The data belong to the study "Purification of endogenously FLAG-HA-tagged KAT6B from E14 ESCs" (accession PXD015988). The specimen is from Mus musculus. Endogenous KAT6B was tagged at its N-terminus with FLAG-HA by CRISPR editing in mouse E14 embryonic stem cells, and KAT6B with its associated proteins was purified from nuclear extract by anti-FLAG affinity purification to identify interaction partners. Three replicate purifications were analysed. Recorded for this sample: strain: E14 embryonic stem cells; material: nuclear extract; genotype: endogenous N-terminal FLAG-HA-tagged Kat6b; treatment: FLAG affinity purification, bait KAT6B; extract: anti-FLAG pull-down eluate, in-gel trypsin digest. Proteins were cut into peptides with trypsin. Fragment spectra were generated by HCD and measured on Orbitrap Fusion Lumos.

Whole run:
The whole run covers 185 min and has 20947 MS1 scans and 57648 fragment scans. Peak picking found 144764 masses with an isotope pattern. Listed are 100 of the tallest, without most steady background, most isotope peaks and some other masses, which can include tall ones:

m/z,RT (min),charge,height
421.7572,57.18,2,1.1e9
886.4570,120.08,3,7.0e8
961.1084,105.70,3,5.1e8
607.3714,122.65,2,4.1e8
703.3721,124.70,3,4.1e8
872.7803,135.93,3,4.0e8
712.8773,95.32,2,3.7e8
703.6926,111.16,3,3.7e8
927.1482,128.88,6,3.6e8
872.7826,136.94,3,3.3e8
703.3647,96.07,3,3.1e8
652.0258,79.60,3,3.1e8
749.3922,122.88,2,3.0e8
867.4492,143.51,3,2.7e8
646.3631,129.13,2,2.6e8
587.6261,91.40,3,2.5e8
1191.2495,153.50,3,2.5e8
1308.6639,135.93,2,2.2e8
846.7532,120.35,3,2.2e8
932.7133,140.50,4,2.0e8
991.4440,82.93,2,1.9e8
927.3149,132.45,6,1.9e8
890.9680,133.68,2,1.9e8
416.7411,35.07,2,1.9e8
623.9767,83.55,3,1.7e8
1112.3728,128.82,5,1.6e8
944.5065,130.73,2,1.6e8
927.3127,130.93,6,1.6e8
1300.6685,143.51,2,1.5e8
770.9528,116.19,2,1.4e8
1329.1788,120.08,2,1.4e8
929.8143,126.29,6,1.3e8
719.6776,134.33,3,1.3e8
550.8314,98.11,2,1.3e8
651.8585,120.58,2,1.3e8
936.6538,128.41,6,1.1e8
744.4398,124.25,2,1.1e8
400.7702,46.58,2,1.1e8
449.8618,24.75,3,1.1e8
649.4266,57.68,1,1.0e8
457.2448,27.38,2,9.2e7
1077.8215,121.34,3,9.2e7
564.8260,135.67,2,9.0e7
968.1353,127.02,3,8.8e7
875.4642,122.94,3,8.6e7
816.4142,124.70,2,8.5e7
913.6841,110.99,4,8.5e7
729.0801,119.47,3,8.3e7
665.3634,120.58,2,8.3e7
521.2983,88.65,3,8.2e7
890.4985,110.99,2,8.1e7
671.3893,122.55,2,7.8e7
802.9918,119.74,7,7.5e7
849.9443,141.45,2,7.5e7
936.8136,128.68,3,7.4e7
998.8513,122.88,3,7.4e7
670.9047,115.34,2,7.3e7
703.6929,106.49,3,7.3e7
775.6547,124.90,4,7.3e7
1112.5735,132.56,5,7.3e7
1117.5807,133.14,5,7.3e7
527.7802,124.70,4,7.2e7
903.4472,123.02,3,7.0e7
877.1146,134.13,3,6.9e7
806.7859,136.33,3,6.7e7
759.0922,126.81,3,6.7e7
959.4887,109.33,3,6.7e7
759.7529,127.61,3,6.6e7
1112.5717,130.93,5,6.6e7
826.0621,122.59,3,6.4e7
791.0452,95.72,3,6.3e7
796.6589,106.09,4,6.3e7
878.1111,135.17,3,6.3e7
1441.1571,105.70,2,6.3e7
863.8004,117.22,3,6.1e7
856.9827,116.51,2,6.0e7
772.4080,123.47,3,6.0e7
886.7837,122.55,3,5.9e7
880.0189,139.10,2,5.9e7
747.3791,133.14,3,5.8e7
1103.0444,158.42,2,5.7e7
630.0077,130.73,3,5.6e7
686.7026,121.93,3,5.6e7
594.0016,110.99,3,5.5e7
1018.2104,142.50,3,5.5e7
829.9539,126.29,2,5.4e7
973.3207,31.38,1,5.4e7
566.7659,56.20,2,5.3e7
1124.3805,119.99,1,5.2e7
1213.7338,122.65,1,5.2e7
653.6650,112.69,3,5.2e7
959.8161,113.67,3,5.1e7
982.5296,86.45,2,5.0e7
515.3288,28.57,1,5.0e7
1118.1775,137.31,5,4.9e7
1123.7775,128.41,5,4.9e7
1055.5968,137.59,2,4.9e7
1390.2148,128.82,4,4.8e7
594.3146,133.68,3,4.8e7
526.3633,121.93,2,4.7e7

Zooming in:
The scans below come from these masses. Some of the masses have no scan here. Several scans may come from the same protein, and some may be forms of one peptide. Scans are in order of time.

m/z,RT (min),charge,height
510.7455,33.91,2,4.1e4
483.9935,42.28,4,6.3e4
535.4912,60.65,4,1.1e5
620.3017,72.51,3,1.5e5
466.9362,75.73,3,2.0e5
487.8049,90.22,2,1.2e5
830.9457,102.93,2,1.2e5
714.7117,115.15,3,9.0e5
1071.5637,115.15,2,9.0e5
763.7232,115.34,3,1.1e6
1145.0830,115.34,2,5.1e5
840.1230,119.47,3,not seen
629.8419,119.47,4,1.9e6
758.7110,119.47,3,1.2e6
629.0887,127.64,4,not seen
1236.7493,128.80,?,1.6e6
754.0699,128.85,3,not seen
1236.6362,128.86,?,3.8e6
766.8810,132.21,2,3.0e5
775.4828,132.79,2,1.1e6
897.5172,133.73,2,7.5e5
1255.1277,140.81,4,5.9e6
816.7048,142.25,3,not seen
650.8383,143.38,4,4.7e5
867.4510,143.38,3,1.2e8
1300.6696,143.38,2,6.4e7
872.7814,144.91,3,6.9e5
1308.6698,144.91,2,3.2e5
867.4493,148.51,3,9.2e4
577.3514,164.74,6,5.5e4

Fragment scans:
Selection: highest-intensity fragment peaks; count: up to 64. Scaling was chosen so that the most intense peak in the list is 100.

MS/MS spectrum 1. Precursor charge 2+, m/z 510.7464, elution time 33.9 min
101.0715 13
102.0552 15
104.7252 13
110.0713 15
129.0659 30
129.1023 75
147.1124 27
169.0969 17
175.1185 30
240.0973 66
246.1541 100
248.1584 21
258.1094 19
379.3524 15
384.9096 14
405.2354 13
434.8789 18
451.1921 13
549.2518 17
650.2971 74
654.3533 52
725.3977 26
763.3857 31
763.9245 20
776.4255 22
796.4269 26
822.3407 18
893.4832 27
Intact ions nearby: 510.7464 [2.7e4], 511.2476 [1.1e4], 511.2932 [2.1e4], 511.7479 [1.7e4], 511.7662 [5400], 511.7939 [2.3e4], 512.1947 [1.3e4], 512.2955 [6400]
Peaks accounted for: 101.0715 Imm-Q, 102.0552 a1, 129.1023 y1-H2O, 147.1124 y1, 240.0973 b2-H2O, 248.1584 y2, 258.1094 b2, 549.2518 y5, 650.2971 y6, 763.3857 y7
Rank 1: EQITDADTK
Match confidence: high
Source protein: Bromodomain adjacent to zinc finger domain protein 1A (Baz1a, O88379)
Probable second peptide in the scan: KPAAPVPDAR, charge 2, m/z 511.29; its peaks: 175.1185 y1, 246.1541 y2, 654.3533 y6, 725.3977 y7, 776.4255 b8, 796.4269 y8, 893.4832 y9

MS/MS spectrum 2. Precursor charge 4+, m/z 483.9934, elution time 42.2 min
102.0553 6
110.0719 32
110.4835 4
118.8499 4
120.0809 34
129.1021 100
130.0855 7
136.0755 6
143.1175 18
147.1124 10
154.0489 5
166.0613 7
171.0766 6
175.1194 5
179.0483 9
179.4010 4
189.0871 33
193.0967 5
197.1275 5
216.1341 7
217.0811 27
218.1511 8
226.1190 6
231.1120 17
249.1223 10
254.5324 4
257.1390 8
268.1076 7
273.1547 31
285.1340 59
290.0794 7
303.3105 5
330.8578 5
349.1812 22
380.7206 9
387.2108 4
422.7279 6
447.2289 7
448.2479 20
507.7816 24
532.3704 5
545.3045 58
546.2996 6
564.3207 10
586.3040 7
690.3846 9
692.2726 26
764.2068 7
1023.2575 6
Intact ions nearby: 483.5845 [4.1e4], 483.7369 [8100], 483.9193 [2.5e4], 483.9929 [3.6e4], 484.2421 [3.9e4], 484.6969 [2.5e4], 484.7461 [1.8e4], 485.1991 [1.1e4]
Peaks accounted for: 110.0719 Imm-H, 120.0809 Imm-F, 175.1194 y1, 257.1390 a2, 273.1547 y5 2+, 285.1340 b2, 349.1812 y3, 380.7206 y7 2+, 447.2289 y16 4+, 448.2479 y4, 545.3045 y5, 586.3040 y11 2+
Rank 1: FHFSDKPQADSKPVSSR
Match confidence: fairly high
Source protein: Bromodomain adjacent to zinc finger domain protein 1A (Baz1a, O88379)

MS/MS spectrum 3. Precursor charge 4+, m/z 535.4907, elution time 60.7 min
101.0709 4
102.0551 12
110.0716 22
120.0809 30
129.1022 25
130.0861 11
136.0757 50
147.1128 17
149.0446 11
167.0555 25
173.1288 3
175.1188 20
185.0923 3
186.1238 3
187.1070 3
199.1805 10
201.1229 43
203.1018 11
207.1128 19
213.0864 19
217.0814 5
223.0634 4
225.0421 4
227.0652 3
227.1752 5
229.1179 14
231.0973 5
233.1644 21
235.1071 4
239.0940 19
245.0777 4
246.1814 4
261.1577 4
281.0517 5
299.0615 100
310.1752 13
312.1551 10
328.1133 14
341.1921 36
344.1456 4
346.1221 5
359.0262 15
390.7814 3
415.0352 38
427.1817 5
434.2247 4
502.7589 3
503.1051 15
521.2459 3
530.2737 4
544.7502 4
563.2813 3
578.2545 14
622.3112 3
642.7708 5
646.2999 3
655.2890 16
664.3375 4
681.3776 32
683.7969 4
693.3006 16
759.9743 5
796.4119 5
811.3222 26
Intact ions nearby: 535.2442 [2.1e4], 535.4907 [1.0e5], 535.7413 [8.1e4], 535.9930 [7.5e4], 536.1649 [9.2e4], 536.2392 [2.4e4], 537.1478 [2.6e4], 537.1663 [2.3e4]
Peaks accounted for: 102.0551 Imm-E, 110.0716 Imm-H, 175.1188 y1, 201.1229 a2, 229.1179 b2, 312.1551 PDV internal, 328.1133 DPD internal, 341.1921 y6 2+, 344.1456 b3, 346.1221 TED internal, 427.1817 DPDV internal, 578.2545 y10 2+, 642.7708 y11 2+, 655.2890 b6, 681.3776 y6, 693.3006 y12 2+, 796.4119 y7
Rank 1: DLDPDVVTEDEDDPGSHKR
Match confidence: high
Source protein: Bromodomain adjacent to zinc finger domain protein 1A (Baz1a, O88379)

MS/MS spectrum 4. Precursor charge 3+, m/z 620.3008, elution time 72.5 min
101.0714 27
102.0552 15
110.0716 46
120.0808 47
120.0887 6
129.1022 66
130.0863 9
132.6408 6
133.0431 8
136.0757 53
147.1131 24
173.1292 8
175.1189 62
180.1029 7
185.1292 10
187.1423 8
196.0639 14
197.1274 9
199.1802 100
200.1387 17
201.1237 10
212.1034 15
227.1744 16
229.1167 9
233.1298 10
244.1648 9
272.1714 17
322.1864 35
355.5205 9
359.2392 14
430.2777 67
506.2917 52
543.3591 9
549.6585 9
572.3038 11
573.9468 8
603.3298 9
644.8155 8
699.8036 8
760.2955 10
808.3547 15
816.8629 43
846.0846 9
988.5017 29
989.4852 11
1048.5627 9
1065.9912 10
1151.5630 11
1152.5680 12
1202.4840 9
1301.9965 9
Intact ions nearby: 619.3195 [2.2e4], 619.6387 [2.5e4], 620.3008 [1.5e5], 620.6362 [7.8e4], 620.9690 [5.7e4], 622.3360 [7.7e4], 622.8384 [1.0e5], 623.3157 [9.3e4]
Peaks accounted for: 102.0552 Imm-E, 110.0716 Imm-H, 136.0757 Imm-Y, 175.1189 y1, 185.1292 IA internal, 199.1802 a2, 201.1237 ID-CO internal, 227.1744 b2, 229.1167 ID internal, 359.2392 y3, 430.2777 y4, 543.3591 y5, 644.8155 y11 2+, 808.3547 y14-NH3 2+, 816.8629 y14 2+, 988.5017 y9, 1151.5630 y10, 1152.5680 y10 isotope, 1202.4840 b10
Rank 1: LIDNDHYDSENIAAIR
Match confidence: high
Source protein: Spectrin alpha chain, erythrocytic 1 (Spta1, P08032)

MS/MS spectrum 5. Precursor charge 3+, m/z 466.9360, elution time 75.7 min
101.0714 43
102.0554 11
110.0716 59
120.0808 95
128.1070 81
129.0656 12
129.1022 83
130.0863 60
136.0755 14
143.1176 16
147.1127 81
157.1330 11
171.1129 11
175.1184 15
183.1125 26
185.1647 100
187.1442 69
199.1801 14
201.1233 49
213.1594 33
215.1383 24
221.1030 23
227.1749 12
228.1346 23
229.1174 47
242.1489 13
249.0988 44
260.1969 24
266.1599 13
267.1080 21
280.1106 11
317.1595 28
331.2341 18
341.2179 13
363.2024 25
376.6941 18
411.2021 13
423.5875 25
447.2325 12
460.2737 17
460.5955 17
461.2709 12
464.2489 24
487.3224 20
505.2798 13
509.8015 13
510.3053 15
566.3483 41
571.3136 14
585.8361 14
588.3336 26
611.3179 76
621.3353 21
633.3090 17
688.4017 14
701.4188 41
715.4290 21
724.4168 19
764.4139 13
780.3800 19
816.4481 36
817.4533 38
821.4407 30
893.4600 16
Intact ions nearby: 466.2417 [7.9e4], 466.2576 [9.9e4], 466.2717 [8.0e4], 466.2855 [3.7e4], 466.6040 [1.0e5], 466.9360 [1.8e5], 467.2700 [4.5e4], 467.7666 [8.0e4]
Peaks accounted for: 101.0714 Imm-Q, 102.0554 a1, 110.0716 Imm-H, 120.0808 Imm-F, 129.1022 y1-H2O, 130.0863 y1-NH3, 147.1127 y1, 249.0988 b2-H2O, 260.1969 y2, 267.1080 b2, 317.1595 b5-H2O 2+, 341.2179 LVQ internal, 423.5875 y10 3+, 447.2325 b7-H2O 2+, 460.5955 prec-H2O 3+, 487.3224 y4, 509.8015 y8 2+, 510.3053 y8 2+ isotope, 566.3483 y9 2+, 633.3090 b5-H2O, 780.3800 b6-H2O, 893.4600 b7-H2O
Rank 1: EHLRDFLVQIK at M+1
Match confidence: fairly high

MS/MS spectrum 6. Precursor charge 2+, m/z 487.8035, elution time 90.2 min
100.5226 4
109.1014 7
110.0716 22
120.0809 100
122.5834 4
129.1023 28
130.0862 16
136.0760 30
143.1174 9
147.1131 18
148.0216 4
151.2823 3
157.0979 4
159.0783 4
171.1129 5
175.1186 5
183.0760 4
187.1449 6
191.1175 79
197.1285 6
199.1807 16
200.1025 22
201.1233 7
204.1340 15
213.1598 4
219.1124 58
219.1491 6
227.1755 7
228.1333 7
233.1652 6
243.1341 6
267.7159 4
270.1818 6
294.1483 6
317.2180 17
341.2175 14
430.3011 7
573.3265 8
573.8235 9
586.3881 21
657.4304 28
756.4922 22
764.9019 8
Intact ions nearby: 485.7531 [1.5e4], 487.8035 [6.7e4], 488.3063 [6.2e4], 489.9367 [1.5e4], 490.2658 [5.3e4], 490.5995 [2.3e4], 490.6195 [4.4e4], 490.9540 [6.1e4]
Peaks accounted for: 120.0809 Imm-F, 129.1023 y1-H2O, 130.0862 y1-NH3, 143.1174 VA-CO internal, 147.1131 y1, 157.0979 GV internal, 171.1129 VA internal, 191.1175 a2, 199.1807 LL-CO internal, 204.1340 y2, 213.1598 VL internal, 219.1124 b2, 227.1755 LL internal, 228.1333 VAG internal, 270.1818 GVL internal, 317.2180 y3, 341.2175 AGVL internal, 430.3011 y4, 586.3881 y6, 657.4304 y7, 756.4922 y8
Rank 1: AFVAGVLLGK
Match confidence: high
Source protein: TATA box-binding protein-associated factor RNA polymerase I subunit A (Taf1a, P97357)

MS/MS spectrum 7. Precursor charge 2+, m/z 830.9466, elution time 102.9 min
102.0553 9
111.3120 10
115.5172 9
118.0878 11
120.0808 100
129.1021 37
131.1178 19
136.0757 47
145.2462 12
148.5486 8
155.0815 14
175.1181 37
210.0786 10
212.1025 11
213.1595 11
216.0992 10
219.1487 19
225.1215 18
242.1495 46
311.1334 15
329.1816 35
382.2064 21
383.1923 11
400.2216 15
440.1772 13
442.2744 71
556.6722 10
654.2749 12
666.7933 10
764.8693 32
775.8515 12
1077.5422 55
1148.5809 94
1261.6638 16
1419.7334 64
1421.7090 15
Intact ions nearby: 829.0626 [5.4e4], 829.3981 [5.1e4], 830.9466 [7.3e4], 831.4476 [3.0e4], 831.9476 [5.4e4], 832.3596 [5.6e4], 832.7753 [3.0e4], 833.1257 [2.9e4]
Peaks accounted for: 120.0808 Imm-F, 175.1181 y1, 225.1215 b2-NH3, 242.1495 b2, 329.1816 b3, 382.2064 b4-H2O, 383.1923 b4-NH3, 442.2744 y4, 1077.5422 y9, 1148.5809 y10, 1261.6638 y11, 1419.7334 y13
Rank 1: IQSAIAC(+57.02)TNIFPLGR
Match confidence: high
Source protein: Bromodomain adjacent to zinc finger domain protein 1A (Baz1a, O88379)

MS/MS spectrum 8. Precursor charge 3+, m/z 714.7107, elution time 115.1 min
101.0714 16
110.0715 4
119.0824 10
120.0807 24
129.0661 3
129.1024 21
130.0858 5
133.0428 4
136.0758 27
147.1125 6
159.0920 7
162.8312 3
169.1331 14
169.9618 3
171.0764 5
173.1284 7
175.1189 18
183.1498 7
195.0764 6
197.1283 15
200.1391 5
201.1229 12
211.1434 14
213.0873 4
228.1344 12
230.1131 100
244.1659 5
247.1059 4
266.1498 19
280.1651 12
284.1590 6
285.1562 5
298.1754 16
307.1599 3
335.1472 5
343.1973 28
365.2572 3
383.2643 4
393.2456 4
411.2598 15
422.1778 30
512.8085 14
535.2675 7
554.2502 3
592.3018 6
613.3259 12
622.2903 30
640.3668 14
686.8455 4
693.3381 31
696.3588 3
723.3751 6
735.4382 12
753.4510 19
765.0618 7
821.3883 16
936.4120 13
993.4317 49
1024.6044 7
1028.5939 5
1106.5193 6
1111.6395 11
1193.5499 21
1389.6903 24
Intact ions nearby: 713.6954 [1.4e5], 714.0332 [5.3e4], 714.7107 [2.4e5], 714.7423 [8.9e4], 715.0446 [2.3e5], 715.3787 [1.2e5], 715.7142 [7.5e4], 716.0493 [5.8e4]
Peaks accounted for: 101.0714 Imm-Q, 133.0428 Imm-C(cam), 169.1331 PV-CO internal, 173.1284 LS-CO internal, 175.1189 y1, 183.1498 IP-CO internal, 197.1283 PV internal, 201.1229 LS internal, 211.1434 IP internal, 213.0873 b2-NH3, 230.1131 b2, 266.1498 PVS-H2O internal, 280.1651 PLS-H2O internal, 284.1590 PVS internal, 298.1754 PLS internal, 335.1472 y2, 343.1973 b3, 411.2598 IPLS internal, 422.1778 y3, 535.2675 y4, 622.2903 y5, 640.3668 b6, 693.3381 y6, 735.4382 b7-H2O, 753.4510 b7, 821.3883 y7, 936.4120 y8, 993.4317 y9, 1106.5193 y10, 1193.5499 y11, 1389.6903 y13
Rank 1: TQIPLSLPVSLGDQASISC(+57.02)R
Match confidence: high
Source protein: Light chain kappa (Igk, A0A125T906)

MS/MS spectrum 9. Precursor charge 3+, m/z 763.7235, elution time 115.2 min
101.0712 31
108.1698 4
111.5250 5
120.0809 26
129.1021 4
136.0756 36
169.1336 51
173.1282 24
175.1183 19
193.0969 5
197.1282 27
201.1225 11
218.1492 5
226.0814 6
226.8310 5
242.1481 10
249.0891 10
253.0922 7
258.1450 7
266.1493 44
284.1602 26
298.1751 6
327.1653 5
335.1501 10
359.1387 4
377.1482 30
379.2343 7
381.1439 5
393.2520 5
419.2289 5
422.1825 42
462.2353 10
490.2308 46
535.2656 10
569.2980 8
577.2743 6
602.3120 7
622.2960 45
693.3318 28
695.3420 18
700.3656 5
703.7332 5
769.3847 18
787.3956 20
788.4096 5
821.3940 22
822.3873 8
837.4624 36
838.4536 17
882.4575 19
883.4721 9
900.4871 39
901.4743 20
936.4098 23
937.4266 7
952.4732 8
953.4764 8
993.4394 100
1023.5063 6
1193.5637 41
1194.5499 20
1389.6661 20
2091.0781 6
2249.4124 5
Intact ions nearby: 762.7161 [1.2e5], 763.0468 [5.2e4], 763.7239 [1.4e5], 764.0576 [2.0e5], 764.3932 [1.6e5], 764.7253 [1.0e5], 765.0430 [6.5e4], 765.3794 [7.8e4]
Against scan 8, this peptide measures about 147.04 Da heavier. The peaks in common include that scan's y4, y5, y6, y7, y8, y9, y11 and y13. Moved by the same mass: that scan's b2 to 377.1482 (b3 here), b3 to 490.2308 (b4 here), b6 to 787.3956 (b7 here), b7 to 900.4871 (b8 here).
Peaks accounted for: 101.0712 Imm-Q, 169.1336 PV-CO internal, 173.1282 LS-CO internal, 175.1183 y1, 197.1282 PV internal, 201.1225 LS internal, 242.1481 QI internal, 249.0891 b2, 258.1450 SLG internal, 266.1493 PVS-H2O internal, 284.1602 PVS internal, 298.1751 PLS internal, 335.1501 y2, 359.1387 b3-H2O, 377.1482 b3, 422.1825 y3, 462.2353 a4, 490.2308 b4, 535.2656 y4, 622.2960 y5, 693.3318 y6, 695.3420 y13 2+, 700.3656 b6, 769.3847 b7-H2O, 787.3956 b7, 821.3940 y7, 883.4721 b8-NH3, 900.4871 b8, 936.4098 y8, 993.4394 y9, 1193.5637 y11, 1389.6661 y13
Rank 1: M(+15.99)TQIPLSLPVSLGDQASISC(+57.02)R
Match confidence: high
Source protein: Light chain kappa (Igk, A0A125T906)

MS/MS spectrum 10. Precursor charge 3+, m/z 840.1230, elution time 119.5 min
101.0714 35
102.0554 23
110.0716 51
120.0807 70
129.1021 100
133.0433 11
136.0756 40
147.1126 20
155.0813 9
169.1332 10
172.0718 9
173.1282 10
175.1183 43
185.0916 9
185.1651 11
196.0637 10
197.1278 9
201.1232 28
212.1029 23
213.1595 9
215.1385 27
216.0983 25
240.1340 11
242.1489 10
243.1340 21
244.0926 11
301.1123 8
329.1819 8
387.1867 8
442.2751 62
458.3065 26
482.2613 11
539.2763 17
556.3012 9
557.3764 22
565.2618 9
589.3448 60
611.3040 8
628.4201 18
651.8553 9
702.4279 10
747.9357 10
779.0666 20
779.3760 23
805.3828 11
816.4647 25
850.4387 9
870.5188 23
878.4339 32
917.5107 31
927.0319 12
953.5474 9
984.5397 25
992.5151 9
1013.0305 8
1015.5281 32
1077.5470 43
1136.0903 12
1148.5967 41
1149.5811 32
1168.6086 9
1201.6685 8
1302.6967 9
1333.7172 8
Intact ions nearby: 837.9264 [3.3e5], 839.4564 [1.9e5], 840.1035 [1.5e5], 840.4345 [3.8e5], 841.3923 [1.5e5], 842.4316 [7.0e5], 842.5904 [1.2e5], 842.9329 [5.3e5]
Peaks accounted for: 101.0714 Imm-Q, 102.0554 a1, 120.0807 Imm-F, 133.0433 Imm-C(cam), 175.1183 y1, 185.0916 b3-H2O 2+, 240.1340 b2-H2O, 329.1819 IQS internal, 387.1867 b3, 442.2751 y4, 482.2613 b4-H2O, 539.2763 y9 2+, 589.3448 y5, 702.4279 y6, 816.4647 y7, 917.5107 y8, 1077.5470 y9, 1148.5967 y10
Rank 1: EKELLDKIQSAIAC(+57.02)TNIFPLGR at M+2
Match confidence: fairly high
Source protein: Bromodomain adjacent to zinc finger domain protein 1A (Baz1a, O88379)

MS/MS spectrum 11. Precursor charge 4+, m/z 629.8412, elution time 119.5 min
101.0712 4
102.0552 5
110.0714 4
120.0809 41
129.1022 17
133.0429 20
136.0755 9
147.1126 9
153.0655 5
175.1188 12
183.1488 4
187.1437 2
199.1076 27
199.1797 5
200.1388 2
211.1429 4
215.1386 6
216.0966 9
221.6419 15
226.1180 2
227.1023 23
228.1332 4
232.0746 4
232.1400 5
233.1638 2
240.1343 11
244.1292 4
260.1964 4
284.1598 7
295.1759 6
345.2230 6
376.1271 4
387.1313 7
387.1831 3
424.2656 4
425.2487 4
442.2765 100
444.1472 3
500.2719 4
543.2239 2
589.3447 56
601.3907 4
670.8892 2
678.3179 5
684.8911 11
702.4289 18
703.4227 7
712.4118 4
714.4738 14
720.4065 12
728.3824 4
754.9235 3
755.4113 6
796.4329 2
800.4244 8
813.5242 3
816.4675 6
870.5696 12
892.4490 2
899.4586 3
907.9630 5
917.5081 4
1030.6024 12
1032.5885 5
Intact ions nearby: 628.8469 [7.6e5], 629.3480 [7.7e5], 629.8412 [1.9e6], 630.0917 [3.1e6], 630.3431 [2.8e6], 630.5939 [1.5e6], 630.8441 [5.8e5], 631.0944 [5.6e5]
Peaks accounted for: 101.0712 Imm-Q, 102.0552 a1, 120.0809 Imm-F, 133.0429 Imm-C(cam), 175.1188 y1, 183.1488 PL-CO internal, 200.1388 NI-CO internal, 211.1429 PL internal, 216.0966 QS internal, 221.6419 y4 2+, 228.1332 NI internal, 232.0746 AC(+57.02) internal, 232.1400 y2, 240.1343 b2-H2O, 244.1292 DK internal, 295.1759 y5 2+, 345.2230 y3, 376.1271 C(+57.02)TN internal, 387.1831 b3, 424.2656 y4-H2O, 425.2487 y4-NH3, 442.2765 y4, 500.2719 b4, 589.3447 y5, 684.8911 b12 2+, 702.4289 y6, 720.4065 b13 2+, 728.3824 b6, 796.4329 y21 3+, 800.4244 b14 2+, 816.4675 y7, 899.4586 b16-NH3 2+, 907.9630 b16 2+, 917.5081 y8
Rank 1: EKELLDKIQSAIAC(+57.02)TNIFPLGR
Match confidence: high
Source protein: Bromodomain adjacent to zinc finger domain protein 1A (Baz1a, O88379)

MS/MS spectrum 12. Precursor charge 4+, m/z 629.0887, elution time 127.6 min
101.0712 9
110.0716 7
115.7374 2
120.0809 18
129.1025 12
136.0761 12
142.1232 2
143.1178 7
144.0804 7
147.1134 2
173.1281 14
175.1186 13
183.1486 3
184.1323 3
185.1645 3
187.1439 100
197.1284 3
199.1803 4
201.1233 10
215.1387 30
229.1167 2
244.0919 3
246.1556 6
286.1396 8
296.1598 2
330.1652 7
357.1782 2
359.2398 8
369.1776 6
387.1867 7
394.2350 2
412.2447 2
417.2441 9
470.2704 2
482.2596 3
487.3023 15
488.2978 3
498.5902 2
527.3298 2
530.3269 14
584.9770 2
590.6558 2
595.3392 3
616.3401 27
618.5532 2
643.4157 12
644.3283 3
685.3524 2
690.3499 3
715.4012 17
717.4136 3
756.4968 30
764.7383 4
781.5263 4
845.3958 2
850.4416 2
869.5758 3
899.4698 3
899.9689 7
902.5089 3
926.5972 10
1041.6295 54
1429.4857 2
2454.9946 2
Peaks accounted for: 175.1186 y1, 187.1439 a2, 197.1284 b2-H2O, 215.1387 b2, 330.1652 DLT internal, 387.1867 DLTG internal, 417.2441 y3, 530.3269 y4, 643.4157 y5, 715.4012 b8, 899.9689 y16 2+
Rank 1: TIGGVISSPELAEDLTGTEILLER
Match confidence: fairly high
Source protein: Spectrin alpha chain, erythrocytic 1 (Spta1, P08032)

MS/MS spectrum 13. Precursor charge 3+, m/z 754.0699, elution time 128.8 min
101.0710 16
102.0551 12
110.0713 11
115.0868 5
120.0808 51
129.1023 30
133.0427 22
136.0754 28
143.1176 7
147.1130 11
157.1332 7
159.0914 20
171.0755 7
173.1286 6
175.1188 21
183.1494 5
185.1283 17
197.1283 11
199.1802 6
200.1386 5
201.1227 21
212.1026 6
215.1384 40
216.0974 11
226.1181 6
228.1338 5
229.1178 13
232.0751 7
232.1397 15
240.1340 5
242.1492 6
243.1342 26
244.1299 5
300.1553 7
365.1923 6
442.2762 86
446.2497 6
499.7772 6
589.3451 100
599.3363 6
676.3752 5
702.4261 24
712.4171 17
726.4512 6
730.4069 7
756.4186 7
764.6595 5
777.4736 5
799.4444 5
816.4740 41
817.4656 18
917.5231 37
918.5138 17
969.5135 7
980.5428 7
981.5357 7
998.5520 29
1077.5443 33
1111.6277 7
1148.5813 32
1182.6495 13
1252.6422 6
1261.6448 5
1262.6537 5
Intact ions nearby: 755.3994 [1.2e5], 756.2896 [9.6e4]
Peaks accounted for: 101.0710 Imm-Q, 102.0551 a1, 120.0808 Imm-F, 133.0427 Imm-C(cam), 157.1332 AI-CO internal, 175.1188 y1, 185.1283 AI internal, 200.1386 NI-CO internal, 201.1227 LD-CO internal, 215.1384 a2, 216.0974 QS internal, 228.1338 NI internal, 229.1178 LD internal, 232.0751 AC(+57.02) internal, 232.1397 y2, 242.1492 IQ internal, 243.1342 b2, 244.1299 DK internal, 442.2762 y4, 499.7772 b9 2+, 589.3451 y5, 599.3363 b5, 702.4261 y6, 712.4171 b6, 799.4444 y7-NH3, 816.4740 y7, 917.5231 y8, 980.5428 b9-H2O, 981.5357 b9-NH3, 998.5520 b9, 1077.5443 y9, 1111.6277 b10, 1148.5813 y10, 1182.6495 b11
Rank 1: ELLDKIQSAIAC(+57.02)TNIFPLGR at M+1
Match confidence: medium
Source protein: Bromodomain adjacent to zinc finger domain protein 1A (Baz1a, O88379), if the peptide is right

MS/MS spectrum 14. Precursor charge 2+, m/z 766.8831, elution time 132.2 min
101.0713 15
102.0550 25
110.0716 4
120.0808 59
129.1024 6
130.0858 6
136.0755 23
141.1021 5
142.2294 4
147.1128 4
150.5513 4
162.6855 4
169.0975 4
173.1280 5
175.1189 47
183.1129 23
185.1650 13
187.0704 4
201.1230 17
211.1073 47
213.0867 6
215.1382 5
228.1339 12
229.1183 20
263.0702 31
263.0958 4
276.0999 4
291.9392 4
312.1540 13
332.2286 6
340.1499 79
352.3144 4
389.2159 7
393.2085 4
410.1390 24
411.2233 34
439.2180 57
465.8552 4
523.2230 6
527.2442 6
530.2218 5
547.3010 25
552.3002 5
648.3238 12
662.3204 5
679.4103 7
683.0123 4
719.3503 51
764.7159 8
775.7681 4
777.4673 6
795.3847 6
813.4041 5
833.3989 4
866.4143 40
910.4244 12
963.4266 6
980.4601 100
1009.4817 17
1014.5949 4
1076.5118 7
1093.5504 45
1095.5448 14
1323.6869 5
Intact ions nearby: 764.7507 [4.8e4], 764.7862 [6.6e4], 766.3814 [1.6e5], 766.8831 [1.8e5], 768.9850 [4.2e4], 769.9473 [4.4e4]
Peaks accounted for: none
Rank 1: not identified

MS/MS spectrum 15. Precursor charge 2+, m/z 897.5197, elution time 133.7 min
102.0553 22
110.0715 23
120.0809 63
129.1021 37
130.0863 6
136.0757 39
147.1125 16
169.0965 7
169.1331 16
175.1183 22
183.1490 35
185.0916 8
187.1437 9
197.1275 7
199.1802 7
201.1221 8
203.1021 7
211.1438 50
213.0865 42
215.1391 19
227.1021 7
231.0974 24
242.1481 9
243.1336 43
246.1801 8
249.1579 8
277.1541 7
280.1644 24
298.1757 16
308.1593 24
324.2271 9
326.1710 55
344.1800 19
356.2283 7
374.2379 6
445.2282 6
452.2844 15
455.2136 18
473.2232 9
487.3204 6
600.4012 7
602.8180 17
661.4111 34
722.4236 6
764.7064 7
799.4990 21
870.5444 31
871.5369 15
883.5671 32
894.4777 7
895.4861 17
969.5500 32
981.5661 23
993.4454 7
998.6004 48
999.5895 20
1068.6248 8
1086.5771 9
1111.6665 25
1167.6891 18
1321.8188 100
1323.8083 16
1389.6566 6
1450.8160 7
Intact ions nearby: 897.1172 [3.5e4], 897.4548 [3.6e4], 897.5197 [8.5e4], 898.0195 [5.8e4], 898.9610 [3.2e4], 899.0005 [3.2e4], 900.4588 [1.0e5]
Peaks accounted for: 102.0553 a1, 129.1021 y1-H2O, 130.0863 y1-NH3, 147.1125 y1, 183.1490 PL-CO internal, 187.1437 TL-CO internal, 197.1275 TL-H2O internal, 203.1021 a2, 211.1438 PL internal, 213.0865 b2-H2O, 215.1391 TL internal, 227.1021 EP internal, 231.0974 b2, 242.1481 IQ internal, 243.1336 LE internal, 246.1801 y2, 324.2271 PLI internal, 326.1710 b3-H2O, 344.1800 b3, 356.2283 y3-H2O, 374.2379 y3, 445.2282 a4, 452.2844 PLIQ internal, 455.2136 b4-H2O, 473.2232 b4, 487.3204 y4, 600.4012 y5, 661.4111 y12 2+, 799.4990 y7, 870.5444 y8, 981.5661 y9-NH3, 998.6004 y9, 1111.6665 y10, 1321.8188 y12
Rank 1: ETLEPLIQAAQLLQVK
Match confidence: high
Source protein: Unconventional myosin-Va (Myo5a, Q99104)

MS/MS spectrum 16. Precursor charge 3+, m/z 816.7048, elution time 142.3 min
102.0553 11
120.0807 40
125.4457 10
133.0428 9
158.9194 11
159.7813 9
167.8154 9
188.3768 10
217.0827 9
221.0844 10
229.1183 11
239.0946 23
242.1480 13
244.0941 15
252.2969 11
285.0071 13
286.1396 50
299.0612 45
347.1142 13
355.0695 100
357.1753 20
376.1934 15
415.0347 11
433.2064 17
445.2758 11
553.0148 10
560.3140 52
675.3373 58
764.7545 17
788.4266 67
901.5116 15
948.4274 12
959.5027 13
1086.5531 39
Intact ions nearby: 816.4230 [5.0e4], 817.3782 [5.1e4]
Peaks accounted for: 120.0807 Imm-F, 133.0428 Imm-C(cam), 347.1142 b2, 357.1753 QLD internal, 376.1934 y3, 560.3140 y5, 675.3373 y6, 788.4266 y7, 901.5116 y8
Rank 1: WC(+57.02)FYSSC(+57.02)AQLDQLIDALNSR at M+1
Match confidence: medium
Other candidates: WC(+57.02)FYSSC(+57.02)AQ(+0.98)LDQLIDALNSR (very low); WC(+57.02)FYSSC(+57.02)AQLDQ(+0.98)LIDALNSR (very low)
Source protein: Bromodomain adjacent to zinc finger domain protein 1A (Baz1a, O88379)

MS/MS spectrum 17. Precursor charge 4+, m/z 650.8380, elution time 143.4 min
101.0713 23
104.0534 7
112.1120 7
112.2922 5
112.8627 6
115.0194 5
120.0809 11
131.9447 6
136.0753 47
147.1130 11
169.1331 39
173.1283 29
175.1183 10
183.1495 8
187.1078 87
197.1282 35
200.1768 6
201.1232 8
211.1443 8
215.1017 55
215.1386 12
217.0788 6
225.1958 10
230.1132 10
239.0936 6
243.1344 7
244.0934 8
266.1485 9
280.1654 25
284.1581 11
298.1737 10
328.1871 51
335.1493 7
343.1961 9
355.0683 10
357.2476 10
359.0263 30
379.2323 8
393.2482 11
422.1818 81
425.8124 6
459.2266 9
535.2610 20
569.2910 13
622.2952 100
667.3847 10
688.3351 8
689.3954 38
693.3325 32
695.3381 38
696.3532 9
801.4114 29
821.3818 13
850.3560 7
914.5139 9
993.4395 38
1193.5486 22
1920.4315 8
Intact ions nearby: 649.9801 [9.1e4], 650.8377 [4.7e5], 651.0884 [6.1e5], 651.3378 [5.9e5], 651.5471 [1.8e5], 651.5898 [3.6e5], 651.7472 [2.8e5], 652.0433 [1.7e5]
Compared with scan 8, the neutral mass is about 458.21 Da heavier. The peaks in common include scan 8's y2, y3, y4, y5, y6, y7, y9 and y11. Shifted by that mass: that scan's b2 to 688.3351 (b6 here), b3 to 801.4114 (b7 here).
Peaks accounted for: 101.0713 Imm-Q, 104.0534 Imm-M, 169.1331 PV-CO internal, 173.1283 LS-CO internal, 175.1183 y1, 183.1495 IP-CO internal, 187.1078 a2, 197.1282 PV internal, 201.1232 LS internal, 211.1443 IP internal, 215.1017 b2, 230.1132 TQ internal, 244.0934 DQ internal, 266.1485 PVS-H2O internal, 280.1654 PLS-H2O internal, 284.1581 PVS internal, 298.1737 PLS internal, 328.1871 b3, 335.1493 y2, 343.1961 TQI internal, 422.1818 y3, 459.2266 b4, 535.2610 y4, 569.2910 PVSLGD internal, 622.2952 y5, 688.3351 b6, 693.3325 y6, 695.3381 y13 2+, 801.4114 b7, 821.3818 y7, 993.4395 y9, 1193.5486 y11
Rank 1: DVLMTQIPLSLPVSLGDQASISC(+57.02)R
Match confidence: high
Source protein: Light chain kappa (Igk, A0A125T906)

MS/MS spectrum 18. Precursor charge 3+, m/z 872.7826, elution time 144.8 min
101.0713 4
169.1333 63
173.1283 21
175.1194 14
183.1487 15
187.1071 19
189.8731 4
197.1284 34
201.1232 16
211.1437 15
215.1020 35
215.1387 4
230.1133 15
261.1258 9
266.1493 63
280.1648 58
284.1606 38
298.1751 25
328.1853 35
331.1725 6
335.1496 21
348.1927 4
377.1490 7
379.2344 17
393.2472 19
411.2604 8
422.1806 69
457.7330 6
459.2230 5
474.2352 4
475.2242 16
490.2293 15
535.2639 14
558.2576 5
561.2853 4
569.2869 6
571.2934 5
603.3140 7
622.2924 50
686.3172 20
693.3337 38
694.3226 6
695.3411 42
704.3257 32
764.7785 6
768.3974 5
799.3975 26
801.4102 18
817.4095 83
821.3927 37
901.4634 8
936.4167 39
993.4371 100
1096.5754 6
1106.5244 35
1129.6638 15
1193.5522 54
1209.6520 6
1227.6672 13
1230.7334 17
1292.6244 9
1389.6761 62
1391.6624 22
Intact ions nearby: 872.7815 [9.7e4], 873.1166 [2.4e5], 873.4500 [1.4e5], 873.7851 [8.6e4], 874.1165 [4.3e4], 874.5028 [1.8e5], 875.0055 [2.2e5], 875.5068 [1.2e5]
Against scan 17, the neutral mass is about 16.00 Da heavier. Shared peaks include scan 17's y3, y4, y5, y6, y7, y9, y11 and y13 2+. Shifted by that mass: that scan's b4 to 475.2242, b6 to 704.3257, b7 to 817.4095.
Peaks accounted for: 101.0713 Imm-Q, 169.1333 PV-CO internal, 173.1283 LS-CO internal, 175.1194 y1, 183.1487 IP-CO internal, 187.1071 a2, 197.1284 PV internal, 201.1232 LS internal, 211.1437 IP internal, 215.1020 b2, 230.1133 TQ internal, 261.1258 LM(+15.99) internal, 266.1493 PVS-H2O internal, 280.1648 PLS-H2O internal, 284.1606 PVS internal, 298.1751 PLS internal, 328.1853 b3, 335.1496 y2, 377.1490 M(+15.99)TQ internal, 411.2604 IPLS internal, 422.1806 y3, 475.2242 b4, 490.2293 LM(+15.99)TQ internal, 535.2639 y4, 558.2576 b5-H2O, 622.2924 y5, 686.3172 b6-H2O, 693.3337 y6, 695.3411 y13 2+, 704.3257 b6, 799.3975 b7-H2O, 817.4095 b7, 821.3927 y7, 936.4167 y8, 993.4371 y9, 1096.5754 b10-H2O, 1106.5244 y10, 1193.5522 y11, 1209.6520 b11-H2O, 1227.6672 b11, 1292.6244 y12, 1389.6761 y13
Rank 1: DVLM(+15.99)TQIPLSLPVSLGDQASISC(+57.02)R
Match confidence: high
Source protein: Light chain kappa (Igk, A0A125T906)

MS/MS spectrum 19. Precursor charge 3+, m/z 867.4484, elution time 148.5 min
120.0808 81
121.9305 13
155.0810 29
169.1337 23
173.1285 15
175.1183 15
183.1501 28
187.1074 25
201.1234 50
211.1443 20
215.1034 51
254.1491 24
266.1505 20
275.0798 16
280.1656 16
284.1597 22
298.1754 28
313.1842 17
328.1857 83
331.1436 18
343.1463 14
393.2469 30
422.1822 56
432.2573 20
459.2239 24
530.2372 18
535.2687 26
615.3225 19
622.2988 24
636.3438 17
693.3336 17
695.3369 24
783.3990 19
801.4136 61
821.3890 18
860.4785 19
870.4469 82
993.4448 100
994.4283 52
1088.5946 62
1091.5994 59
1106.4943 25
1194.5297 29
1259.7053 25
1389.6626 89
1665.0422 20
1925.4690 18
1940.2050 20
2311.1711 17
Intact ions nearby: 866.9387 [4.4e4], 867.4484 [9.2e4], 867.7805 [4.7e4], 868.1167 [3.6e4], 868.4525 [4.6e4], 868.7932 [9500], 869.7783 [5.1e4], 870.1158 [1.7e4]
The same neutral mass as scan 17, in a different charge state, but 5 min later. Shared peaks include scan 17's y1, y3, y4, y5, y6, y7, y9 and y13 2+.
Peaks accounted for: 175.1183 y1, 187.1074 a2, 215.1034 b2, 266.1505 PVS-H2O internal, 280.1656 PLS-H2O internal, 284.1597 PVS internal, 298.1754 PLS internal, 328.1857 b3, 422.1822 y3, 459.2239 b4, 535.2687 y4, 622.2988 y5, 693.3336 y6, 695.3369 y13 2+, 783.3990 b7-H2O, 801.4136 b7, 821.3890 y7, 993.4448 y9, 1389.6626 y13
Rank 1: DVLMTQIPLSLPVSLGDQASISC(+57.02)R
Match confidence: high
Source protein: Light chain kappa (Igk, A0A125T906)

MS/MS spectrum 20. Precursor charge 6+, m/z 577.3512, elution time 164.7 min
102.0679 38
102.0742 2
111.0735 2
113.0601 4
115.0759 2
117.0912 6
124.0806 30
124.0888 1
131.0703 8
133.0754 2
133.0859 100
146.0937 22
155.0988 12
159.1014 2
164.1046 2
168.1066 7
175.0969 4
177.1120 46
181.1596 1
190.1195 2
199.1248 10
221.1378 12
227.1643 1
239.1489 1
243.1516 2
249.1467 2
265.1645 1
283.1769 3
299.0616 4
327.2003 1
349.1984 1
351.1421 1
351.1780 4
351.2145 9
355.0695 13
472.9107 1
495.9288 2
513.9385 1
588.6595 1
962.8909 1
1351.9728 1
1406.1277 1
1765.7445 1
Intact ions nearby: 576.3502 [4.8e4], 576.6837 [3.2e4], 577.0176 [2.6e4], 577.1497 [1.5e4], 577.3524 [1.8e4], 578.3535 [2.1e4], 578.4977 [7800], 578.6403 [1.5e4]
Peaks accounted for: none
Rank 1: not identified

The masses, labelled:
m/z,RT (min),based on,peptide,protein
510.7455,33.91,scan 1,EQITDADTK,Baz1a
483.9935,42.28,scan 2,FHFSDKPQADSKPVSSR,Baz1a
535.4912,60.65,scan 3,DLDPDVVTEDEDDPGSHKR,Baz1a
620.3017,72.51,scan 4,LIDNDHYDSENIAAIR,Spta1
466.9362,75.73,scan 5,EHLRDFLVQIK at M+1,-
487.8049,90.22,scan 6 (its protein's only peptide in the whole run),AFVAGVLLGK,Taf1a (rests on one peptide)
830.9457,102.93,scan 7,IQSAIAC(+57.02)TNIFPLGR,Baz1a
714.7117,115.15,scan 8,TQIPLSLPVSLGDQASISC(+57.02)R,Igk
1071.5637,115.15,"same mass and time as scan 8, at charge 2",TQIPLSLPVSLGDQASISC(+57.02)R,Igk
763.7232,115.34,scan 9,M(+15.99)TQIPLSLPVSLGDQASISC(+57.02)R,Igk
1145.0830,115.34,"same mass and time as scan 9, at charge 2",M(+15.99)TQIPLSLPVSLGDQASISC(+57.02)R,Igk
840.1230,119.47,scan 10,EKELLDKIQSAIAC(+57.02)TNIFPLGR at M+2,Baz1a
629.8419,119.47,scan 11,EKELLDKIQSAIAC(+57.02)TNIFPLGR,Baz1a
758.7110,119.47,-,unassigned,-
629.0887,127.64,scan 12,TIGGVISSPELAEDLTGTEILLER,Spta1
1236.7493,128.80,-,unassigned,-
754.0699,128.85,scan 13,ELLDKIQSAIAC(+57.02)TNIFPLGR at M+1 (uncertain),"Baz1a, if the peptide is right"
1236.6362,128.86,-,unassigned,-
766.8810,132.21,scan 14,unassigned,-
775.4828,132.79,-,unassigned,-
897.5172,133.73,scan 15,ETLEPLIQAAQLLQVK,Myo5a
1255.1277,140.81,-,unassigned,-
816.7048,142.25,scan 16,WC(+57.02)FYSSC(+57.02)AQLDQLIDALNSR at M+1 (uncertain),Baz1a
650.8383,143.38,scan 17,DVLMTQIPLSLPVSLGDQASISC(+57.02)R,Igk
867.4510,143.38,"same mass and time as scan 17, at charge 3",DVLMTQIPLSLPVSLGDQASISC(+57.02)R,Igk
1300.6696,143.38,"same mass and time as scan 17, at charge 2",DVLMTQIPLSLPVSLGDQASISC(+57.02)R,Igk
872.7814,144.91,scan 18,DVLM(+15.99)TQIPLSLPVSLGDQASISC(+57.02)R,Igk
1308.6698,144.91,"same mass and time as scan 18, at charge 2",DVLM(+15.99)TQIPLSLPVSLGDQASISC(+57.02)R,Igk
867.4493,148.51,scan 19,DVLMTQIPLSLPVSLGDQASISC(+57.02)R,Igk
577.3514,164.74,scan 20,unassigned,-

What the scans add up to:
- Scans 1, 2, 3, 7, 10, 11 and 16: 6 peptides of Bromodomain adjacent to zinc finger domain protein 1A (Baz1a, O88379). These scans cover residues 496-504, 725-743, 788-809, 894-913 and 943-959 of its 1555 residues. Scan 13 may belong here too.
- Scans 4 and 12: 2 peptides of Spectrin alpha chain, erythrocytic 1 (Spta1, P08032). These scans cover residues 540-555 and 1305-1328 of its 2415 residues.
- Scans 8, 9, 17, 18 and 19: 3 peptides of Light chain kappa (Igk, A0A125T906). These scans cover residues 20-43 of its 238 residues.